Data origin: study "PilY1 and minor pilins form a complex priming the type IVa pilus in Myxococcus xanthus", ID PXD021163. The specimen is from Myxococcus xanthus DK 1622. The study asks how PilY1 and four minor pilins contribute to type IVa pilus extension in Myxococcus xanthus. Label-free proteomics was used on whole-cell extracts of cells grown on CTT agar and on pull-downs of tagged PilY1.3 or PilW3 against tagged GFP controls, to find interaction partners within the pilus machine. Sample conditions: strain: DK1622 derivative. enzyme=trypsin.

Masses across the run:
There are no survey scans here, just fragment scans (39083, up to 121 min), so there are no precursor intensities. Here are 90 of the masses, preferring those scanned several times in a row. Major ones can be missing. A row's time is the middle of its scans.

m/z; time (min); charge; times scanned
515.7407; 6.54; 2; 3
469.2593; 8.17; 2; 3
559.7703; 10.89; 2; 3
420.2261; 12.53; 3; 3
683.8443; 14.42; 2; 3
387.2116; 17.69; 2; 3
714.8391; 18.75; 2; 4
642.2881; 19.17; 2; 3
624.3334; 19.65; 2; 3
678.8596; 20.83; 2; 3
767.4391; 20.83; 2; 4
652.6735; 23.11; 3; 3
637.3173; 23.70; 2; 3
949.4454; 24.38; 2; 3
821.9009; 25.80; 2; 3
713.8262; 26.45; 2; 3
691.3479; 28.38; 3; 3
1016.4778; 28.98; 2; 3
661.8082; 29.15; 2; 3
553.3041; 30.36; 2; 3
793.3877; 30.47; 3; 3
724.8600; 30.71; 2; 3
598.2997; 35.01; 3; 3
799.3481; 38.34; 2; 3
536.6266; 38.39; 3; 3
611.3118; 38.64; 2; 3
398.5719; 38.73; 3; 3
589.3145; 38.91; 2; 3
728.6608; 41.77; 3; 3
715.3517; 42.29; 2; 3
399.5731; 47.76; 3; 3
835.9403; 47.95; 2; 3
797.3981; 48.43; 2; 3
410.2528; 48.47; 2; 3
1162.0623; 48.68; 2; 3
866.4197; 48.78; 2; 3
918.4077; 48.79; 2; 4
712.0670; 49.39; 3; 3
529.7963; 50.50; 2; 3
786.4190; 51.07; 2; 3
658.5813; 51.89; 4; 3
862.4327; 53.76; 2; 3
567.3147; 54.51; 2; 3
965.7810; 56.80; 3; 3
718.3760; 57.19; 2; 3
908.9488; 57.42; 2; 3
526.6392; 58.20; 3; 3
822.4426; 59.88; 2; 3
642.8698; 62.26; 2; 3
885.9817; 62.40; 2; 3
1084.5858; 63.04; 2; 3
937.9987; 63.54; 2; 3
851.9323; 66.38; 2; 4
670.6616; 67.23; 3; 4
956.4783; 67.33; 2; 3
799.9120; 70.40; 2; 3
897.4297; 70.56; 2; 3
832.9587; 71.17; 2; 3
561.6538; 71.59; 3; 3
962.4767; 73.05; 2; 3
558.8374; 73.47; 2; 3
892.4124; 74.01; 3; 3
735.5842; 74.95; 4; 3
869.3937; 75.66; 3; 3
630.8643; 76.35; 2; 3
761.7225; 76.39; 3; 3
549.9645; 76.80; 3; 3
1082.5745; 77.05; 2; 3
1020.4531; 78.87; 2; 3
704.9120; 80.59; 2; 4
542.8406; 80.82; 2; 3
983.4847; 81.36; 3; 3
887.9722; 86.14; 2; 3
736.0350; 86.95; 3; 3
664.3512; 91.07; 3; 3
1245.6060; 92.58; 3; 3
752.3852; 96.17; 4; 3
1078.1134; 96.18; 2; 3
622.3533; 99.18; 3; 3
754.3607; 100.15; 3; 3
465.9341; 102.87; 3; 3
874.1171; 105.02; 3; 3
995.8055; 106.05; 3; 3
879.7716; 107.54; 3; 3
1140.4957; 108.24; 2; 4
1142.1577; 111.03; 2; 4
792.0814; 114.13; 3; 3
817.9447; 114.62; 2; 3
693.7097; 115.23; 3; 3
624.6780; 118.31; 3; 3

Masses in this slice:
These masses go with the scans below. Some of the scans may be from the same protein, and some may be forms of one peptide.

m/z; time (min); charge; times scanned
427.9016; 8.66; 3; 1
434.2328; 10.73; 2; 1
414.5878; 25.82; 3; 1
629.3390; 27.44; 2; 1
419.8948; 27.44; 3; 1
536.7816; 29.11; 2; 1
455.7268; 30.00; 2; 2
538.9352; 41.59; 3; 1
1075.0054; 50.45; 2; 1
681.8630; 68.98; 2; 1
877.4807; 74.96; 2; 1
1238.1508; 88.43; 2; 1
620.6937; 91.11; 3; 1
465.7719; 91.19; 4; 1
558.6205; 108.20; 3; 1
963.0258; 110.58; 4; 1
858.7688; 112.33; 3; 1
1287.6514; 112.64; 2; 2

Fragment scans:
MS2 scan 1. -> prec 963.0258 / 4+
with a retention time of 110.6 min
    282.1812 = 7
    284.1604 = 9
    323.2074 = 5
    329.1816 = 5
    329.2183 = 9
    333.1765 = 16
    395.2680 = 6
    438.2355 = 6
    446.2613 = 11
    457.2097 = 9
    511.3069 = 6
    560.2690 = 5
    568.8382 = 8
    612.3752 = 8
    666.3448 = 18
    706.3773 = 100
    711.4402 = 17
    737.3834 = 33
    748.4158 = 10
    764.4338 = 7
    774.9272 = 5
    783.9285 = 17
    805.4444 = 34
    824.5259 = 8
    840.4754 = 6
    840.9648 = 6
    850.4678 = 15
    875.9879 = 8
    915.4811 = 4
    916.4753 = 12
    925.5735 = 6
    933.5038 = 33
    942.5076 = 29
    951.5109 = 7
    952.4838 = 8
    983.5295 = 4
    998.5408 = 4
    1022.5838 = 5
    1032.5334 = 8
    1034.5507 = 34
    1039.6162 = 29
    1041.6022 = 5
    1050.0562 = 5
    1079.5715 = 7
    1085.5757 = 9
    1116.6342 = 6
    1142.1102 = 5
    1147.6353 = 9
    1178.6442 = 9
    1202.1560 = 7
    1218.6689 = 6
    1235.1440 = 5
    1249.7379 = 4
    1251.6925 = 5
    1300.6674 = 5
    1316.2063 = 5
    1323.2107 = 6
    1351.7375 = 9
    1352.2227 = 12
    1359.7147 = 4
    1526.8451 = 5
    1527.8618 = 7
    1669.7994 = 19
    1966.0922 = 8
Assignments:
- y6, 706.3773
- y9, 1034.5507
- y7, 805.4444
- y8, 933.5038
- b10, 1039.6162
- y17 2+, 942.5076
- int. PPKDVE, 666.3448
- b15 2+, 783.9285
- b7, 711.4402
- y3, 333.1765
- y8-NH3, 916.4753
- y4, 446.2613
- b14 2+, 748.4158
- int. PSV, 284.1604
- int. PLMD, 457.2097
- b26 2+, 1351.7375
- b3, 329.2183
- y10, 1147.6353
- y20 2+, 1085.5757
- b6, 612.3752
- b11 2+, 568.8382
- b8, 824.5259
- b17 2+, 875.9879
- b19, 1966.0922
- b23 2+, 1202.1560
- y11, 1218.6689
- b9, 925.5735
- b10-H2O 2+, 511.3069
- int. PPKD, 438.2355
- b16 2+, 840.4754
- int. PPK, 323.2074
- b24 2+, 1251.6925
- b15-H2O 2+, 774.9272
- b25 2+, 1316.2063
- y21 2+, 1142.1102
- y23 2+, 1235.1440
- int. PYLGE, 560.2690
- b10-NH3, 1022.5838
- y24 2+, 1300.6674
- int. LTN, 329.1816
- y19 2+, 1050.0562
- b12, 1249.7379
- b19 2+, 983.5295
Rank 1: KVTPSVVLTNPLMDALASQPPKDVEALTQVPYLGEK (confidence 99%)
Source protein: Ribonuclease D (MXAN_5981, Q1CZQ7)

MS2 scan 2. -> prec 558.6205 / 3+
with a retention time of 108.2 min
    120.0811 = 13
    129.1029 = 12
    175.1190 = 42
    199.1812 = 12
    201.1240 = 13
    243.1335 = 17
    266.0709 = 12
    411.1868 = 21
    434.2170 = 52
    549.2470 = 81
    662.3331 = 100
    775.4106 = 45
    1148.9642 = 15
Assignments:
- y5, 662.3331
- y4, 549.2470
- y3, 434.2170
- y6, 775.4106
- y1, 175.1190
- b4-H2O, 411.1868
- int. LE, 243.1335
Rank 1: EADILEEVLLDC(cam)VR (confidence 90%)
Source protein: Ribonuclease D (MXAN_5981, Q1CZQ7)

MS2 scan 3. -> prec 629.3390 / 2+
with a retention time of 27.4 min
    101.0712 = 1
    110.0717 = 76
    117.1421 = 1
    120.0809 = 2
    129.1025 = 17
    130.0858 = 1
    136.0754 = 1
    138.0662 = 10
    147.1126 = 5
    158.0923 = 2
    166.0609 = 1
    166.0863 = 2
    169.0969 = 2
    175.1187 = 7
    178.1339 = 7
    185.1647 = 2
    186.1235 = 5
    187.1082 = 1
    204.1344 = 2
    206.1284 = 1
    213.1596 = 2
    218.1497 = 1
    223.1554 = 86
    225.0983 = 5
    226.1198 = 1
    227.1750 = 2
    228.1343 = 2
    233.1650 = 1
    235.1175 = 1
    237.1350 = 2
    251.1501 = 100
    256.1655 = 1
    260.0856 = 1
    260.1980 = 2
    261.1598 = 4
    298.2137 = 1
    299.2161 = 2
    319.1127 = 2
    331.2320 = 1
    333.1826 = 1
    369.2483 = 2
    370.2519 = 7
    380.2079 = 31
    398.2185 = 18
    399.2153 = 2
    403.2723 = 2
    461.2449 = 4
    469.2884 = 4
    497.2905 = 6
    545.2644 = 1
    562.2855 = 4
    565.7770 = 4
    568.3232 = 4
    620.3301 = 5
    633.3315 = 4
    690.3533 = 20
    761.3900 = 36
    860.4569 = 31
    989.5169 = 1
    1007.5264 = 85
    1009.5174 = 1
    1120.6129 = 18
Assignments:
- b2, 251.1501
- a2, 223.1554
- y11, 1007.5264
- imm H, 110.0717
- y9, 761.3900
- y10, 860.4569
- b3-H2O, 380.2079
- y8, 690.3533
- b3, 398.2185
- y12, 1120.6129
- y1, 175.1187
- b4, 497.2905
- precursor-H2O 2+, 620.3301
- b5, 568.3232
- y5, 461.2449
- a4, 469.2884
- y7, 633.3315
- int. LF, 261.1598
- imm F, 120.0809
- y1-NH3, 158.0923
- int. VAG, 228.1343
- b8 2+, 399.2153
- int. LF-CO, 233.1650
- y11-H2O, 989.5169
- y6-NH3, 545.2644
Rank 1: HLFVAGATGATGR (confidence 99%)
Source protein: NAD(P)-binding domain-containing protein (MXAN_7254, Q1CW56)

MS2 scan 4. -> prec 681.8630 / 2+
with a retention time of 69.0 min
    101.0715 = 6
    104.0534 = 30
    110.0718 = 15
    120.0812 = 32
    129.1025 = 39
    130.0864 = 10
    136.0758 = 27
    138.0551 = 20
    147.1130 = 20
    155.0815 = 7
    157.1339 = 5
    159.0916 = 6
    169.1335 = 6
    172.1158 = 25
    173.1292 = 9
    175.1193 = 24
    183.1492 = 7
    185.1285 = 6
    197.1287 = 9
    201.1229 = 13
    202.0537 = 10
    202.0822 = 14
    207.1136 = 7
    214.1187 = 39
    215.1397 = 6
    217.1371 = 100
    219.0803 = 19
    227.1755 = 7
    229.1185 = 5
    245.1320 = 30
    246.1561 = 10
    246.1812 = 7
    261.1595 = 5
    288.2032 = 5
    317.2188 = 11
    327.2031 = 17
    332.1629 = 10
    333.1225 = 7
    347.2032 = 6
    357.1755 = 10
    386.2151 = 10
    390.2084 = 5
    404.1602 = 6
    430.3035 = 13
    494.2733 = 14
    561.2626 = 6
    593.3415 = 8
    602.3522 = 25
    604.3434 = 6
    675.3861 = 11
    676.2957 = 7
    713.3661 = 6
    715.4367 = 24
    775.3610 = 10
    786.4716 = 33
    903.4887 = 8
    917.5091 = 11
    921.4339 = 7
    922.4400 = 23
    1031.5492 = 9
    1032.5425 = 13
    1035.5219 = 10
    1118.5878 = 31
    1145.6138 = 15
Assignments:
- a2, 217.1371
- y1-H2O, 129.1025
- y8, 786.4716
- y11, 1118.5878
- imm M, 104.0534
- b2, 245.1320
- y6, 602.3522
- y7, 715.4367
- y1, 147.1130
- y4, 430.3035
- y3, 317.2188
- y9, 917.5091
- b3, 332.1629
- y1-NH3, 130.0864
- int. ALGD, 357.1755
- y10, 1031.5492
- y2, 246.1812
- int. SNM, 333.1225
- int. SNMA, 404.1602
Rank 1: MLSNMALGDIAVK (confidence 99%)
Source protein: Ribonuclease D (MXAN_5981, Q1CZQ7)

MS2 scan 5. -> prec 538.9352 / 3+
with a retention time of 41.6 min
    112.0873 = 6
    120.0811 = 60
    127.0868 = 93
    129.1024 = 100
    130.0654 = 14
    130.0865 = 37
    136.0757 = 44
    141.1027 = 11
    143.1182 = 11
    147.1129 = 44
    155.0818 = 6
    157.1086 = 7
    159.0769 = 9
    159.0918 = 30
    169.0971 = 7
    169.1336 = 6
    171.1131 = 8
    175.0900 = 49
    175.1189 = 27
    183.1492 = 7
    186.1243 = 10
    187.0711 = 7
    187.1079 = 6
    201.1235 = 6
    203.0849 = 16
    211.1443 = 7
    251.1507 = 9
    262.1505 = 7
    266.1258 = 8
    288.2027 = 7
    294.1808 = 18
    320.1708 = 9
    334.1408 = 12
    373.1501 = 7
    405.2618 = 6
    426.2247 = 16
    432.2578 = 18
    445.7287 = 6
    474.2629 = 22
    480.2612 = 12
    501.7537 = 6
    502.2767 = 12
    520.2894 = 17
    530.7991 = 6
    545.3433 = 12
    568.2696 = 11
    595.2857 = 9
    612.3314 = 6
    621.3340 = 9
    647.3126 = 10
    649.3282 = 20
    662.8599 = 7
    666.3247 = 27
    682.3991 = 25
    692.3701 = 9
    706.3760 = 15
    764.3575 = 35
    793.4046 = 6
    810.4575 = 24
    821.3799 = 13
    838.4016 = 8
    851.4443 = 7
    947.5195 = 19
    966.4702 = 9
Assignments:
- y1-H2O, 129.1024
- imm F, 120.0811
- y1, 147.1129
- imm Y, 136.0757
- y1-NH3, 130.0865
- b6, 764.3575
- imm W, 159.0918
- y5, 666.3247
- b5, 649.3282
- y2, 294.1808
- b4, 520.2894
- y7 2+, 426.2247
- b7, 821.3799
- y3, 480.2612
- b4-H2O, 502.2767
- b10 2+, 568.2696
- a5, 621.3340
- b2, 320.1708
- y4, 595.2857
- y8, 966.4702
- int. ADW, 373.1501
- y7, 851.4443
- b9-H2O 2+, 501.7537
- a3, 405.2618
- imm R-NH3, 112.0873
Rank 1: RYLSEN(deam)GKADWFK (confidence 99%)
Source protein: STAS/SEC14 domain-containing protein (MXAN_7297, Q1CW13)

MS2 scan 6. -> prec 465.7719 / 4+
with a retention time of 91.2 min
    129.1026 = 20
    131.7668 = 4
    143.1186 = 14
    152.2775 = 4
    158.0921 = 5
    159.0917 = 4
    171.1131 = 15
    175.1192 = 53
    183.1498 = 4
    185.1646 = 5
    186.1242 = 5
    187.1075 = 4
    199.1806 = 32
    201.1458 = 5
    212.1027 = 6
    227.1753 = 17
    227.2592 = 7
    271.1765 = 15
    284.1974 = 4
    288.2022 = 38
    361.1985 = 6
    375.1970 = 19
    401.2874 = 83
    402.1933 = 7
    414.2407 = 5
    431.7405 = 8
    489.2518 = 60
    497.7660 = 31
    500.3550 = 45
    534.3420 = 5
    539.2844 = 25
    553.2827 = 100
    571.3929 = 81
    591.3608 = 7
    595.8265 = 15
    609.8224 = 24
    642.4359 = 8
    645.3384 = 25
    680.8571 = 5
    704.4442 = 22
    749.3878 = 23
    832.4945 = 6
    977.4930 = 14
Assignments:
- b9 2+, 553.2827
- y3, 401.2874
- y5, 571.3929
- b8 2+, 489.2518
- y1, 175.1192
- y4, 500.3550
- y2, 288.2022
- int. LL-CO, 199.1806
- b11 2+, 645.3384
- b10 2+, 609.8224
- b6, 749.3878
- b6 2+, 375.1970
- int. LL, 227.1753
- y2-NH3, 271.1765
- int. AV, 171.1131
- b8, 977.4930
- int. AV-CO, 143.1186
- b7 2+, 431.7405
- y6, 642.4359
- b3, 402.1933
- y3 2+, 201.1458
- b12 2+, 680.8571
- y1-NH3, 158.0921
- int. AVL, 284.1974
Rank 1: NMRPIHLDQLAAVLLR (confidence 99%)
Source protein: NAD(P)-binding domain-containing protein (MXAN_7254, Q1CW56)

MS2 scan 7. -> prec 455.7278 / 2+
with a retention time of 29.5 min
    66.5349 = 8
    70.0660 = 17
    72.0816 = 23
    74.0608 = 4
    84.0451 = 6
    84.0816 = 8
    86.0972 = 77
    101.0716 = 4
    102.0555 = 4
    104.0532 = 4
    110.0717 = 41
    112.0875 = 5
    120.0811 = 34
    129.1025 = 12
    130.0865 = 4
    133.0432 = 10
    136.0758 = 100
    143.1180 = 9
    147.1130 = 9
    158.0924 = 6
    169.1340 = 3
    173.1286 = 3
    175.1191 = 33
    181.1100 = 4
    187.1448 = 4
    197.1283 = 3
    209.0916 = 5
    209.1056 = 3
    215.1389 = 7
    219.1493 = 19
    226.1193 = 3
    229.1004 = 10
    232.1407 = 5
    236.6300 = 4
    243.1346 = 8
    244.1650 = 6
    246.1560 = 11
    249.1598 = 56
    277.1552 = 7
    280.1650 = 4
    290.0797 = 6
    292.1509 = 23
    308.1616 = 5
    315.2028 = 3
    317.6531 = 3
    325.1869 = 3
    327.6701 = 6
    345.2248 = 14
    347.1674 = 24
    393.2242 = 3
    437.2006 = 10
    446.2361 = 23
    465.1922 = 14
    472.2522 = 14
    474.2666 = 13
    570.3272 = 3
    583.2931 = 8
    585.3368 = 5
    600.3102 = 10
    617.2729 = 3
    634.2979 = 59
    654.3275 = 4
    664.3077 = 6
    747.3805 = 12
Assignments:
- imm Y, 136.0758
- imm L/I, 86.0972
- y5, 634.2979
- a2, 249.1598
- y1, 175.1191
- y3, 345.2248
- y4, 474.2666
- y6, 747.3805
- imm C(cam), 133.0432
- int. EL, 243.1346
- int. EL-CO, 215.1389
- b2, 277.1552
- imm E-H2O, 84.0451
- int. C(cam)E, 290.0797
- y1-NH3, 158.0924
- y2, 232.1407
- imm R-NH3, 112.0875
- imm E, 102.0555
- y5 2+, 317.6531
- y5-NH3, 617.2729
Rank 1: YLC(cam)ELGR (confidence 99%)
Source protein: Ribonuclease D (MXAN_5981, Q1CZQ7)

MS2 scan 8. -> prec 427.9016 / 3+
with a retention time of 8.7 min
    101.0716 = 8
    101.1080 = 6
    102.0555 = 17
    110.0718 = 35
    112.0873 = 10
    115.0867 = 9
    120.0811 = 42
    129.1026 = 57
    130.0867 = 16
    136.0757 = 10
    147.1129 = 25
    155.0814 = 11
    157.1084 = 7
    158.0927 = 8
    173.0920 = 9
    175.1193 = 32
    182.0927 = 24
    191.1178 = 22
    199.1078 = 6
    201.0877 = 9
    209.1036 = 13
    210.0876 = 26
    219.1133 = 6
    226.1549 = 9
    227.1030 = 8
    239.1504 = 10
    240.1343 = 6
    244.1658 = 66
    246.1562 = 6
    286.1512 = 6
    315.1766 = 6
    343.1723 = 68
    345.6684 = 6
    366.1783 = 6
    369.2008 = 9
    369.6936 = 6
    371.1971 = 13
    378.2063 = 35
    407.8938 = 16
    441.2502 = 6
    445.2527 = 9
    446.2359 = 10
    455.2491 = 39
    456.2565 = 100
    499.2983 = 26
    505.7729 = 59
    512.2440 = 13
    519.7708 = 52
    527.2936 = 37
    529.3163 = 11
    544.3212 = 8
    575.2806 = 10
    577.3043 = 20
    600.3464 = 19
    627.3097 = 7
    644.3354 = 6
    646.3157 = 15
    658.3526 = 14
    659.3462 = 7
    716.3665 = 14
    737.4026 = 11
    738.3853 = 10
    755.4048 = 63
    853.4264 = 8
Assignments:
- b4, 456.2565
- b3, 343.1723
- y2, 244.1658
- y6, 755.4048
- y1-H2O, 129.1026
- b9 2+, 519.7708
- b8 2+, 455.2491
- b5, 527.2936
- y6 2+, 378.2063
- a5, 499.2983
- y1, 147.1129
- imm E, 102.0555
- y1-NH3, 130.0867
- y5, 658.3526
- int. PERE, 512.2440
- y6-NH3, 738.3853
- imm R-NH3, 112.0873
- y2-H2O, 226.1549
- y6-H2O 2+, 369.2008
- int. PE, 227.1030
- int. PE-CO, 199.1078
- a3, 315.1766
- imm K, 101.1080
- int. ER, 286.1512
- y6-NH3 2+, 369.6936
Rank 1: RGELAPEREPK (confidence 99%)
Source protein: Ribonuclease D (MXAN_5981, Q1CZQ7)
Apparently also in the isolation window: AFAHHGDVAQAR, 3+, precursor 427.21. Ions: y1 175.1193, b2 219.1133, y2 246.1562, y4 445.2527, y5 544.3212, y6 659.3462, y7 716.3665, y8 853.4264

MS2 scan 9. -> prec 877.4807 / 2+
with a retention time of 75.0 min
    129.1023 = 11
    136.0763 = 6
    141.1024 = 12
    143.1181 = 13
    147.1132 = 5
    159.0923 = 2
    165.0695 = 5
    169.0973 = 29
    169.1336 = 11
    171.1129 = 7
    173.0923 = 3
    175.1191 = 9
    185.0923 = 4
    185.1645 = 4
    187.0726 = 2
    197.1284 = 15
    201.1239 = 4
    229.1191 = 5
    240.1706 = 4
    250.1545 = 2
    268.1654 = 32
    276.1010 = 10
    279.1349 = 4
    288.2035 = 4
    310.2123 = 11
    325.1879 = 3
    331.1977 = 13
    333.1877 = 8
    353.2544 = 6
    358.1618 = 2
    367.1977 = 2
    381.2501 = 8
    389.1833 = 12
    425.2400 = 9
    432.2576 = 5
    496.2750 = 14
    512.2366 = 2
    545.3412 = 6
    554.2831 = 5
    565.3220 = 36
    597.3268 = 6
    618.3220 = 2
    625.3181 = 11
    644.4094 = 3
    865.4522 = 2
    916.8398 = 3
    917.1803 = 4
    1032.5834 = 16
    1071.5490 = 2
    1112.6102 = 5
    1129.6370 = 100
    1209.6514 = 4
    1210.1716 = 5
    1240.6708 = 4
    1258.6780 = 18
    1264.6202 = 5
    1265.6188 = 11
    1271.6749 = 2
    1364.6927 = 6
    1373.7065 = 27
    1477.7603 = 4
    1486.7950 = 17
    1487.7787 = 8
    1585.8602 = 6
Assignments:
- y10, 1129.6370
- y10 2+, 565.3220
- b3, 268.1654
- b2, 169.0973
- y12, 1373.7065
- y11, 1258.6780
- y13, 1486.7950
- y9, 1032.5834
- int. PV, 197.1284
- b5, 496.2750
- a2, 141.1024
- int. PYQ, 389.1833
- int. PVL, 310.2123
- int. PV-CO, 169.1336
- b6, 625.3181
- y1, 175.1191
- int. PVLD, 425.2400
- y3, 333.1877
- b4, 381.2501
- a6, 597.3268
- imm Y, 136.0763
- a4, 353.2544
- y5, 545.3412
- y14, 1585.8602
- int. PVLDE, 554.2831
- y4, 432.2576
- int. LD, 229.1191
- y10-NH3, 1112.6102
- y11-H2O, 1240.6708
- int. LD-CO, 201.1239
- a3, 240.1706
- y6, 644.4094
- b3-H2O, 250.1545
- int. LDE, 358.1618
Rank 1: APVLDEPPYQVIVGTR (confidence 99%)
Source protein: Lipoprotein (MXAN_2183, Q1DAB7)

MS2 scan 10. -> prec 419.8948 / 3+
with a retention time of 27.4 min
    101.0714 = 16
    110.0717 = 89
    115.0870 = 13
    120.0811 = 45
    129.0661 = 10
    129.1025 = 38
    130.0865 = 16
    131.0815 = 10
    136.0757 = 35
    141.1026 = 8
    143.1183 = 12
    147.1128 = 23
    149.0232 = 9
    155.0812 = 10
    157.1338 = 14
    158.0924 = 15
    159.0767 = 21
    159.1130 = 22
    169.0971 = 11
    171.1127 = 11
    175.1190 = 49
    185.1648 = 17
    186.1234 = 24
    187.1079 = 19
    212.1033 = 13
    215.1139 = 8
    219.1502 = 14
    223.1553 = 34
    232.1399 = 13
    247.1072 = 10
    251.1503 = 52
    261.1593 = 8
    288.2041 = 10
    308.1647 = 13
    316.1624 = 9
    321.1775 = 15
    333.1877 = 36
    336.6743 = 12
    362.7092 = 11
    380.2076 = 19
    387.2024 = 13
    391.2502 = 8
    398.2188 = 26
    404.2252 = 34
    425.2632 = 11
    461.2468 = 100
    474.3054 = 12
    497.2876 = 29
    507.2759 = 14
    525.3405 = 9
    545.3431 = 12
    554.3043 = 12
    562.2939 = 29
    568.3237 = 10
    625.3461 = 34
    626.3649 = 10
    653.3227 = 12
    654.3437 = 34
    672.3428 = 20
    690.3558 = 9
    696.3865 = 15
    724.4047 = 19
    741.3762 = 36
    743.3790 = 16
The same neutral mass as scan 3, in a different charge state and at about the same time. The peaks in common include scan 3's b2, b3, b4, b5, y1, y5 and y8.
Assignments:
- y5, 461.2468
- imm H, 110.0717
- b2, 251.1503
- y1, 175.1190
- imm F, 120.0811
- y3, 333.1877
- b6, 625.3461
- a2, 223.1553
- y4, 404.2252
- b4, 497.2876
- y6, 562.2939
- b3, 398.2188
- int. TG, 159.0767
- y8-H2O, 672.3428
- b3-H2O, 380.2076
- y9-H2O, 743.3790
- int. AG-CO, 101.0714
- b7, 696.3865
- y1-NH3, 158.0924
- y4-NH3, 387.2024
- y7-H2O 2+, 308.1647
- y2, 232.1399
- int. VA-CO, 143.1183
- y8-H2O 2+, 336.6743
- int. VA, 171.1127
- int. AG, 129.0661
- b5, 568.3237
- int. TG-CO, 131.0815
- y3-NH3, 316.1624
- y8, 690.3558
- int. LF, 261.1593
- y2-NH3, 215.1139
Rank 1: HLFVAGATGATGR (confidence 99%)
Source protein: NAD(P)-binding domain-containing protein (MXAN_7254, Q1CW56)
Apparently also in the isolation window: VSFSVSSK, 2+, precursor 420.73. Ions: y1 147.1128, b2 187.1079, y3 321.1775, y5 507.2759, y6 654.3437, y7 741.3762

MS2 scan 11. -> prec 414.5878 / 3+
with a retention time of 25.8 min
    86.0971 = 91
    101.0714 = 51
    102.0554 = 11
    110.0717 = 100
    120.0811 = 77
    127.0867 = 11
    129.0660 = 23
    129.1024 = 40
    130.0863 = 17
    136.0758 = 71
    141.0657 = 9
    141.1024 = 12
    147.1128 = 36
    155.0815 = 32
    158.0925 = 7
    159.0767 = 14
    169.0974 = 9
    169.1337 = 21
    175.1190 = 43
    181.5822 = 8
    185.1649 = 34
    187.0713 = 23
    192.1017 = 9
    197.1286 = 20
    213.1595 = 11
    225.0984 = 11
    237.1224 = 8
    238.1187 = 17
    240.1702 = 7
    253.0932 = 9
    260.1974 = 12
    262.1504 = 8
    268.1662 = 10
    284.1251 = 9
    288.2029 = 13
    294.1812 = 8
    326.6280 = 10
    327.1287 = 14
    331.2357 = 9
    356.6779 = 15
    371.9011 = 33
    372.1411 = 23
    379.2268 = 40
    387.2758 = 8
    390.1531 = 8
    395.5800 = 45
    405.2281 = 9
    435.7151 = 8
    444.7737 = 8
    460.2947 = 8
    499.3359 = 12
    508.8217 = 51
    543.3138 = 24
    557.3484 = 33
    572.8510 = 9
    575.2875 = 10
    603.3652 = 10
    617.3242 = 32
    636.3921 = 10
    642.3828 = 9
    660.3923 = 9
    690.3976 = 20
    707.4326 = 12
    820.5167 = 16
Assignments:
- imm H, 110.0717
- imm L/I, 86.0971
- a2, 101.0714
- y9 2+, 508.8217
- y11 3+, 395.5800
- y1-H2O, 129.1024
- y1, 147.1128
- y10 3+, 371.9011
- y10 2+, 557.3484
- b2, 129.0660
- y1-NH3, 130.0863
- y7, 820.5167
- y6, 707.4326
- y4, 499.3359
- y5, 636.3921
- y8 2+, 460.2947
- int. PPV, 294.1812
Rank 1: GAPPVLAHVRPK (confidence 99%)
Source protein: NAD(P)-binding domain-containing protein (MXAN_7254, Q1CW56)

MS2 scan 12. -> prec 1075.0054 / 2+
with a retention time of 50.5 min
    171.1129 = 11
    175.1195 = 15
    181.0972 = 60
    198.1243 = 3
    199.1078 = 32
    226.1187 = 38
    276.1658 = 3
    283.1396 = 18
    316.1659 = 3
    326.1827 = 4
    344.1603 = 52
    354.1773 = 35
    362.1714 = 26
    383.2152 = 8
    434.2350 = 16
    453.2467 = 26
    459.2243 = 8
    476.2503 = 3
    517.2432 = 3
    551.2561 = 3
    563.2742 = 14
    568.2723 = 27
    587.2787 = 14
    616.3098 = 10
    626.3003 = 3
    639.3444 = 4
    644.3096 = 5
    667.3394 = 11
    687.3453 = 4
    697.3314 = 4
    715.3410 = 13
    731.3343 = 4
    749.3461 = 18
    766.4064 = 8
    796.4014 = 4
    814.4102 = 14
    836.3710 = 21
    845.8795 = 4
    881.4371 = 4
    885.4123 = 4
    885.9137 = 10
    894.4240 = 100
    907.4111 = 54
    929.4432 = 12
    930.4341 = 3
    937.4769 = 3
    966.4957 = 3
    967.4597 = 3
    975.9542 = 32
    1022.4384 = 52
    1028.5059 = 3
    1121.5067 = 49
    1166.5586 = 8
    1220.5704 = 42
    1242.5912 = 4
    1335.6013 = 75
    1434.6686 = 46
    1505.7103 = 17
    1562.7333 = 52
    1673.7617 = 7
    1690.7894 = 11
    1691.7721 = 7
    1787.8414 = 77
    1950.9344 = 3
Assignments:
- y18 2+, 894.4240
- y18, 1787.8414
- y13, 1335.6013
- b2-H2O, 181.0972
- y9, 907.4111
- y16, 1562.7333
- b3-H2O, 344.1603
- y10, 1022.4384
- y11, 1121.5067
- y14, 1434.6686
- y12, 1220.5704
- int. PQ, 226.1187
- int. PQGA, 354.1773
- b2, 199.1078
- y19 2+, 975.9542
- int. PQGAVD, 568.2723
- int. PQGAV, 453.2467
- b3, 362.1714
- y8, 836.3710
- y7, 749.3461
- int. PQG, 283.1396
- y15, 1505.7103
- y4, 434.2350
- y1, 175.1195
- y5, 563.2742
- b5, 587.2787
- b8, 814.4102
- b7, 715.3410
- b9, 929.4432
- a2, 171.1129
- y17, 1690.7894
- a6, 616.3098
- y18-NH3 2+, 885.9137
- b4, 459.2243
- y17-NH3, 1673.7617
- b6, 644.3096
- a7, 687.3453
- b12, 1242.5912
- y7-H2O, 731.3343
- b7-H2O, 697.3314
- y18-H2O 2+, 885.4123
- b8-H2O, 796.4014
- int. PQ-CO, 198.1243
- b6-H2O, 626.3003
- b10, 1028.5059
- y2, 276.1658
Rank 1: PTYPQGAVDVVDASGEESATR (confidence 99%)
Source protein: Ribonuclease D (MXAN_5981, Q1CZQ7)

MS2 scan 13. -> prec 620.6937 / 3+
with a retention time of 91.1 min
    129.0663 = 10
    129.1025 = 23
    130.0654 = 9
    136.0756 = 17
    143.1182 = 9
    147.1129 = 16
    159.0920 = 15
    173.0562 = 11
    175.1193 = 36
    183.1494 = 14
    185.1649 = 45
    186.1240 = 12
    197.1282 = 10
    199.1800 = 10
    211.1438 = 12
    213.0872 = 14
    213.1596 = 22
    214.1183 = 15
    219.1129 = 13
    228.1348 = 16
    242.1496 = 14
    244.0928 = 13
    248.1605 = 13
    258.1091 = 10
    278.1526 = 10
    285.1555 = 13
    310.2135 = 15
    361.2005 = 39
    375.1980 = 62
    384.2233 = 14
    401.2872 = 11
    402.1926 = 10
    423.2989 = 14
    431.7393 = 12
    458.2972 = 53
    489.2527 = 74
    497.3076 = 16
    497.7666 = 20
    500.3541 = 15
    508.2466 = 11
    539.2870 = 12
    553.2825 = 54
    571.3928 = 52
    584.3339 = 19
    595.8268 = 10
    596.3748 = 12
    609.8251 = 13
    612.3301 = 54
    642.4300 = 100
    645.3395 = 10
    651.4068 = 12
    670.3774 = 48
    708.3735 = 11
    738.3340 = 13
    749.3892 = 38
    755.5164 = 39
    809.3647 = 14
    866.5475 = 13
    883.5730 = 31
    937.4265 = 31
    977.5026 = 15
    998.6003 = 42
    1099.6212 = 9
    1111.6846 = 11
Same neutral mass as scan 6, at another charge and at about the same time. Recurring here: scan 6's b9 2+, b10 2+, b11 2+, y1, y3, y4, y5 and y6.
Assignments:
- y6, 642.4300
- b8 2+, 489.2527
- b6 2+, 375.1980
- b9 2+, 553.2825
- b5, 612.3301
- y5, 571.3928
- y9, 998.6003
- y7, 755.5164
- b6, 749.3892
- y1, 175.1193
- y8, 883.5730
- a5, 584.3339
- y4, 500.3541
- b8, 977.5026
- int. QLAA, 384.2233
- int. PI-CO, 183.1494
- int. QL, 242.1496
- b10 2+, 609.8251
- y8-NH3, 866.5475
- int. DQ, 244.0928
- int. PI, 211.1438
- b7 2+, 431.7393
- y3, 401.2872
- y10, 1111.6846
- b11 2+, 645.3395
- b3, 402.1926
Rank 1: NMRPIHLDQLAAVLLR (confidence 99%)
Source protein: NAD(P)-binding domain-containing protein (MXAN_7254, Q1CW56)
Apparently also in the isolation window: LVGGVAVINVGAATETEMK, 3+, precursor 620.34. Ions: y1 147.1129, b2 213.1596, y2 278.1526, b6 497.3076, y4 508.2466, b7 596.3748, y6 738.3340, y9 937.4265

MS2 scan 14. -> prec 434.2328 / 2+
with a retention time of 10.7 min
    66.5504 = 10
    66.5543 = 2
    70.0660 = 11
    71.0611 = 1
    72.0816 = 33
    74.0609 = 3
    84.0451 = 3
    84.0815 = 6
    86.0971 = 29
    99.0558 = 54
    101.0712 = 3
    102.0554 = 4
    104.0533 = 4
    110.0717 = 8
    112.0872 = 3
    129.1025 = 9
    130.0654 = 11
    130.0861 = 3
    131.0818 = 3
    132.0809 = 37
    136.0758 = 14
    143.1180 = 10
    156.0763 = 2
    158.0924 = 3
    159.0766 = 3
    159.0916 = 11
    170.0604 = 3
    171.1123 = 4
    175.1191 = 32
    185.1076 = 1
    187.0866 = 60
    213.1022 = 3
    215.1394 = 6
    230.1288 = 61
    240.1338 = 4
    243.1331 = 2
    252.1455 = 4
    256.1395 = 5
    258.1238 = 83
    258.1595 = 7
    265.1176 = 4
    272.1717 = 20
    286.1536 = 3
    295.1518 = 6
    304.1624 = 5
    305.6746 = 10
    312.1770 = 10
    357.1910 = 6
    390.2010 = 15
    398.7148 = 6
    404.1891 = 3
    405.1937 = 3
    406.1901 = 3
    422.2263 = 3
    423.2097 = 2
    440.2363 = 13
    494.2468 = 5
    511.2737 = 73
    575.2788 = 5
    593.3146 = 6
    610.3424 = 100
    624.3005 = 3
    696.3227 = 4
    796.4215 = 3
Assignments:
- y5, 610.3424
- b2, 258.1238
- y4, 511.2737
- a2, 230.1288
- imm V, 72.0816
- y1, 175.1191
- y6-NH3 2+, 390.2010
- y3, 440.2363
- imm W, 159.0916
- int. VA-CO, 143.1180
- y2, 312.1770
- y5 2+, 305.6746
- imm H, 110.0717
- int. WV-CO, 258.1595
- y6 2+, 398.7148
- y2-NH3, 295.1518
- y5-NH3, 593.3146
- b3, 357.1910
- y4-NH3, 494.2468
- y4 2+, 256.1395
- int. VA, 171.1123
- imm Q-NH3, 84.0451
- y1-NH3, 158.0924
- imm R-NH3, 112.0872
- imm Q, 101.0712
- y6, 796.4215
- y3-H2O, 422.2263
- int. WV, 286.1536
- y3-NH3, 423.2097
Rank 1: AWVAQHR (confidence 99%)
Source protein: STAS/SEC14 domain-containing protein (MXAN_7297, Q1CW13)

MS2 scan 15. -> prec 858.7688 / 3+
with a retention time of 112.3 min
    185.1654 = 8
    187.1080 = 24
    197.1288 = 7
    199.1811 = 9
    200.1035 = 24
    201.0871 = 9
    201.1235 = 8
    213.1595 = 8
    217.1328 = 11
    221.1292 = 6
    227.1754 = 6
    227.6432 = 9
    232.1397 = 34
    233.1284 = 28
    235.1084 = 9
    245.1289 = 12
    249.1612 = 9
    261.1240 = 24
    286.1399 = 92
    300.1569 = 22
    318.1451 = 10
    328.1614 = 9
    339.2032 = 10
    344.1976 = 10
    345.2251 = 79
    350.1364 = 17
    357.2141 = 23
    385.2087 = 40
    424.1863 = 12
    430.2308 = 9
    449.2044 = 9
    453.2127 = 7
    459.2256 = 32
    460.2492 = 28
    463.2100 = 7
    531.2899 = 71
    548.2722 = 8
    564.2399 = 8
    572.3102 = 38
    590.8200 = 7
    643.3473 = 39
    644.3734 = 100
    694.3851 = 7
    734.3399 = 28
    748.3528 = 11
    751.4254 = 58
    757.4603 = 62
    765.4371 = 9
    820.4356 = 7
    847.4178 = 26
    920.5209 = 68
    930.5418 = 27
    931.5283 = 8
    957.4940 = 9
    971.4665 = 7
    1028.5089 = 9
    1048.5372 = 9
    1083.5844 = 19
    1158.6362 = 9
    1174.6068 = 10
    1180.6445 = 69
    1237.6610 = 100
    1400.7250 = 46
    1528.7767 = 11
Assignments:
- y11, 1237.6610
- y6, 644.3734
- b3, 286.1399
- y3, 345.2251
- y5, 531.2899
- y10, 1180.6445
- y8, 920.5209
- y7, 757.4603
- y12, 1400.7250
- b4, 385.2087
- y2, 232.1397
- int. PY-CO, 233.1284
- b7, 734.3399
- y4, 460.2492
- b8, 847.4178
- int. PY, 261.1240
- int. AQ, 200.1035
- a4, 357.2141
- int. GEI, 300.1569
- y9, 1083.5844
- int. YGE, 350.1364
- int. PYY, 424.1863
- y13, 1528.7767
- int. YGP, 318.1451
- int. LI-CO, 199.1811
- int. AQQ, 328.1614
- b10-H2O, 1028.5089
- int. VYGE, 449.2044
- b5, 548.2722
- y10 2+, 590.8200
- int. LI, 227.1754
Rank 1: AVDVYGEIAQQYGPYYLIADIGR (confidence 99%)
Source protein: STAS/SEC14 domain-containing protein (MXAN_7297, Q1CW13)

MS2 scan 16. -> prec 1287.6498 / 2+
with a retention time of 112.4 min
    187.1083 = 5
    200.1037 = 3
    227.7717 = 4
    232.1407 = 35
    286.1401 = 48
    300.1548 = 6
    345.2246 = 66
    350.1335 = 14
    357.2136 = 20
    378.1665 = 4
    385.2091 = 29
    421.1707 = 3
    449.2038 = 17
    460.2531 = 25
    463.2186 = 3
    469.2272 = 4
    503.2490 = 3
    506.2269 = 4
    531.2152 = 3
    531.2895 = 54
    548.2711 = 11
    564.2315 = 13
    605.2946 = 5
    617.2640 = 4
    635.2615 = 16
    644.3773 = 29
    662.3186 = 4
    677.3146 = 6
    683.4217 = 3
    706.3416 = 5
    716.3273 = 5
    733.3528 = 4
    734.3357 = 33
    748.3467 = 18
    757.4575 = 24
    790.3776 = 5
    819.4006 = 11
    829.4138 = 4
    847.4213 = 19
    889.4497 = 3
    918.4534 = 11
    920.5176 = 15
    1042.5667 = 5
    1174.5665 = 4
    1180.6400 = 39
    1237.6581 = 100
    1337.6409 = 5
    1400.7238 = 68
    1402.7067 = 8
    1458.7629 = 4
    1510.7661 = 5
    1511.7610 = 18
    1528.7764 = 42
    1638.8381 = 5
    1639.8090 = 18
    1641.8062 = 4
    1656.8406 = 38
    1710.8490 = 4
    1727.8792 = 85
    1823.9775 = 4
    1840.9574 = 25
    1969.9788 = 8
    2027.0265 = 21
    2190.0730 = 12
The same neutral mass as scan 15, at another charge and at about the same time. Shared peaks include scan 15's y5, y6, y7, y8, y10, y11, y12 and y13.
Assignments:
- y11, 1237.6581
- y15, 1727.8792
- y12, 1400.7238
- y3, 345.2246
- y5, 531.2895
- b3, 286.1401
- y13, 1528.7764
- y10, 1180.6400
- y14, 1656.8406
- y2, 232.1407
- b7, 734.3357
- b4, 385.2091
- y6, 644.3773
- y16, 1840.9574
- y4, 460.2531
- y7, 757.4575
- y18, 2027.0265
- a4, 357.2136
- b8, 847.4213
- y14-NH3, 1639.8090
- y13-NH3, 1511.7610
- int. VYGE, 449.2038
- y8, 920.5176
- int. YGE, 350.1335
- y19, 2190.0730
- b5, 548.2711
- b9, 918.4534
- int. GEI, 300.1548
- a7, 706.3416
- b6, 605.2946
- y14-H2O, 1638.8381
- b12, 1337.6409
- b7-H2O, 716.3273
- y13-H2O, 1510.7661
- int. DVY, 378.1665
- y15-NH3, 1710.8490
- b8-H2O, 829.4138
- b11, 1174.5665
- int. YGEI, 463.2186
- int. AQ, 200.1037
Rank 1: AVDVYGEIAQQYGPYYLIADIGR (confidence 99%)
Source protein: STAS/SEC14 domain-containing protein (MXAN_7297, Q1CW13)

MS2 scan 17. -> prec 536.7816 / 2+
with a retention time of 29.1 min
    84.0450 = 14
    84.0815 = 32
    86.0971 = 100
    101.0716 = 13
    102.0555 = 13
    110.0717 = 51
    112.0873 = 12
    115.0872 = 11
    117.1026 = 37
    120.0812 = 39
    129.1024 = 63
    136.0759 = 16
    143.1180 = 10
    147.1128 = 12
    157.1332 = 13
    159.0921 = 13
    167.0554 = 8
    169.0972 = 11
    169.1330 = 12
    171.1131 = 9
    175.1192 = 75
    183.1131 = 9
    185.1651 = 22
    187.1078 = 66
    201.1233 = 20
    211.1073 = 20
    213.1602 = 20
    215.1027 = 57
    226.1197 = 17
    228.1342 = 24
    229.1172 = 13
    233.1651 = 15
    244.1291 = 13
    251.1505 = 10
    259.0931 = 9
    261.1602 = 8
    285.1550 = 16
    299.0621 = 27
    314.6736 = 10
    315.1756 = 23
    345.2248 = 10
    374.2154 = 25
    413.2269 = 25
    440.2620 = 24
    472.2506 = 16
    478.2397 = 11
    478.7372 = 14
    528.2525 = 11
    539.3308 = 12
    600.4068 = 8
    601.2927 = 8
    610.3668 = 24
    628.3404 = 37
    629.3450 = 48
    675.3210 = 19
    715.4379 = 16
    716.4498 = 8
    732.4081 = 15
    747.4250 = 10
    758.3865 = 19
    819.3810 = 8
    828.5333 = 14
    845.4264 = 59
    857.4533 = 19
Assignments:
- imm L/I, 86.0971
- y1, 175.1192
- y7, 845.4264
- imm H, 110.0717
- imm F, 120.0812
- y3, 413.2269
- b2, 228.1342
- b2-NH3, 211.1073
- y5, 675.3210
- b3, 285.1550
- y8-NH3 2+, 478.7372
- imm Q-NH3, 84.0450
- imm Q, 101.0716
- imm R-NH3, 112.0873
- y8-H2O 2+, 478.2397
- y4, 528.2525
Rank 1: VQGLFDTHR (confidence 99%)
Source protein: Ribonuclease D (MXAN_5981, Q1CZQ7)

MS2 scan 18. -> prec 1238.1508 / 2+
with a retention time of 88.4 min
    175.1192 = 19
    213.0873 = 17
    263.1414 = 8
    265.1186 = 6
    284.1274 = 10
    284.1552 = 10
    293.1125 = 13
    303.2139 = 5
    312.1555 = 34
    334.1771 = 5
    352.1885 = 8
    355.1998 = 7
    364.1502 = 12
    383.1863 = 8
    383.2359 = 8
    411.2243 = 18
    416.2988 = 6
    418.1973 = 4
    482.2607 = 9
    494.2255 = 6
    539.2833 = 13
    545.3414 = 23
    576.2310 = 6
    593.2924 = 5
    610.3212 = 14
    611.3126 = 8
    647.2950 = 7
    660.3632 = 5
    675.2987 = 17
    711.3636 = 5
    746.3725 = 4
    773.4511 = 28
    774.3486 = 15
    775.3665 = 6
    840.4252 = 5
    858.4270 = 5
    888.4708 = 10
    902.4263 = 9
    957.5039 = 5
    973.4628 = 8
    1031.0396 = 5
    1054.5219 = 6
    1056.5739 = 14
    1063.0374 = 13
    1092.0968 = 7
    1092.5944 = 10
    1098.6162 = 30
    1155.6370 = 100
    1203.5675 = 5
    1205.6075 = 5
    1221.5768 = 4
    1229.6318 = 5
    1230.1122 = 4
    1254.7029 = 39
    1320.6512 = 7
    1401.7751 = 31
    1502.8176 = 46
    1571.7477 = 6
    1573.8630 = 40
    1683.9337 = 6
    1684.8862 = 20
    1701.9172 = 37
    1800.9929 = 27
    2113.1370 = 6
Assignments:
- y10, 1155.6370
- y13, 1502.8176
- y14, 1573.8630
- y11, 1254.7029
- y15, 1701.9172
- int. PDV, 312.1555
- y12, 1401.7751
- y9, 1098.6162
- y6, 773.4511
- y16, 1800.9929
- y4, 545.3414
- y15-NH3, 1684.8862
- y1, 175.1192
- int. PDVV, 411.2243
- b6, 675.2987
- int. PD, 213.0873
- int. PDVVQA, 610.3212
- y19 2+, 1056.5739
- int. PDVVQ, 539.2833
- b2, 293.1125
- b3, 364.1502
- y20 2+ isotope, 1092.5944
- y7, 888.4708
- b8, 902.4263
- b9, 973.4628
- y20 2+, 1092.0968
- b12, 1320.6512
- a2, 265.1186
- y3, 416.2988
- b5, 576.2310
- y2, 303.2139
- precursor-NH3 2+, 1229.6318
- y5, 660.3632
- b11-H2O, 1203.5675
- b11, 1221.5768
Rank 1: YEAPDVVQATFVGPIDLDEIKR (confidence 90%)
Source protein: STAS/SEC14 domain-containing protein (MXAN_7297, Q1CW13)

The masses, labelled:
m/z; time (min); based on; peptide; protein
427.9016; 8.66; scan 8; RGELAPEREPK; Ribonuclease D (Q1CZQ7)
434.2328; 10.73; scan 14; AWVAQHR; STAS/SEC14 domain-containing protein (Q1CW13)
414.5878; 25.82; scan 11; GAPPVLAHVRPK; NAD(P)-binding domain-containing protein (Q1CW56)
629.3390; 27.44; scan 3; HLFVAGATGATGR; NAD(P)-binding domain-containing protein (Q1CW56)
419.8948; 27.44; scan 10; HLFVAGATGATGR; NAD(P)-binding domain-containing protein (Q1CW56)
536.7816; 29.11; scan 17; VQGLFDTHR; Ribonuclease D (Q1CZQ7)
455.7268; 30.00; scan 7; YLC(cam)ELGR; Ribonuclease D (Q1CZQ7)
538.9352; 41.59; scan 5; RYLSEN(deam)GKADWFK; STAS/SEC14 domain-containing protein (Q1CW13)
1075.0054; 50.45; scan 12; PTYPQGAVDVVDASGEESATR; Ribonuclease D (Q1CZQ7)
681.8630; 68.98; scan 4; MLSNMALGDIAVK; Ribonuclease D (Q1CZQ7)
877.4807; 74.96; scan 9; APVLDEPPYQVIVGTR; Lipoprotein (Q1DAB7)
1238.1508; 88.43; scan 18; YEAPDVVQATFVGPIDLDEIKR; STAS/SEC14 domain-containing protein (Q1CW13)
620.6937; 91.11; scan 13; NMRPIHLDQLAAVLLR; NAD(P)-binding domain-containing protein (Q1CW56)
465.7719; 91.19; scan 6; NMRPIHLDQLAAVLLR; NAD(P)-binding domain-containing protein (Q1CW56)
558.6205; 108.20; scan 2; EADILEEVLLDC(cam)VR; Ribonuclease D (Q1CZQ7)
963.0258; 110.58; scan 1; KVTPSVVLTNPLMDALASQPPKDVEALTQVPYLGEK; Ribonuclease D (Q1CZQ7)
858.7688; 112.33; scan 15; AVDVYGEIAQQYGPYYLIADIGR; STAS/SEC14 domain-containing protein (Q1CW13)
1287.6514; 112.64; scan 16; AVDVYGEIAQQYGPYYLIADIGR; STAS/SEC14 domain-containing protein (Q1CW13)

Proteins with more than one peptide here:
- Scans 1, 2, 4, 7, 8, 12 and 17: 7 peptides of Ribonuclease D (MXAN_5981, Q1CZQ7). These scans cover residues 2-22, 102-110, 162-168, 176-189, 246-258, 297-307 and 333-368 of its 389 residues.
- Scans 3, 6, 10, 11 and 13: 3 peptides of NAD(P)-binding domain-containing protein (MXAN_7254, Q1CW56). These scans cover residues 7-19, 29-40 and 177-192 of its 218 residues.
- Scans 5, 14, 15, 16 and 18: 4 peptides of STAS/SEC14 domain-containing protein (MXAN_7297, Q1CW13). These scans cover residues 28-72, 81-93 and 136-142 of its 150 residues.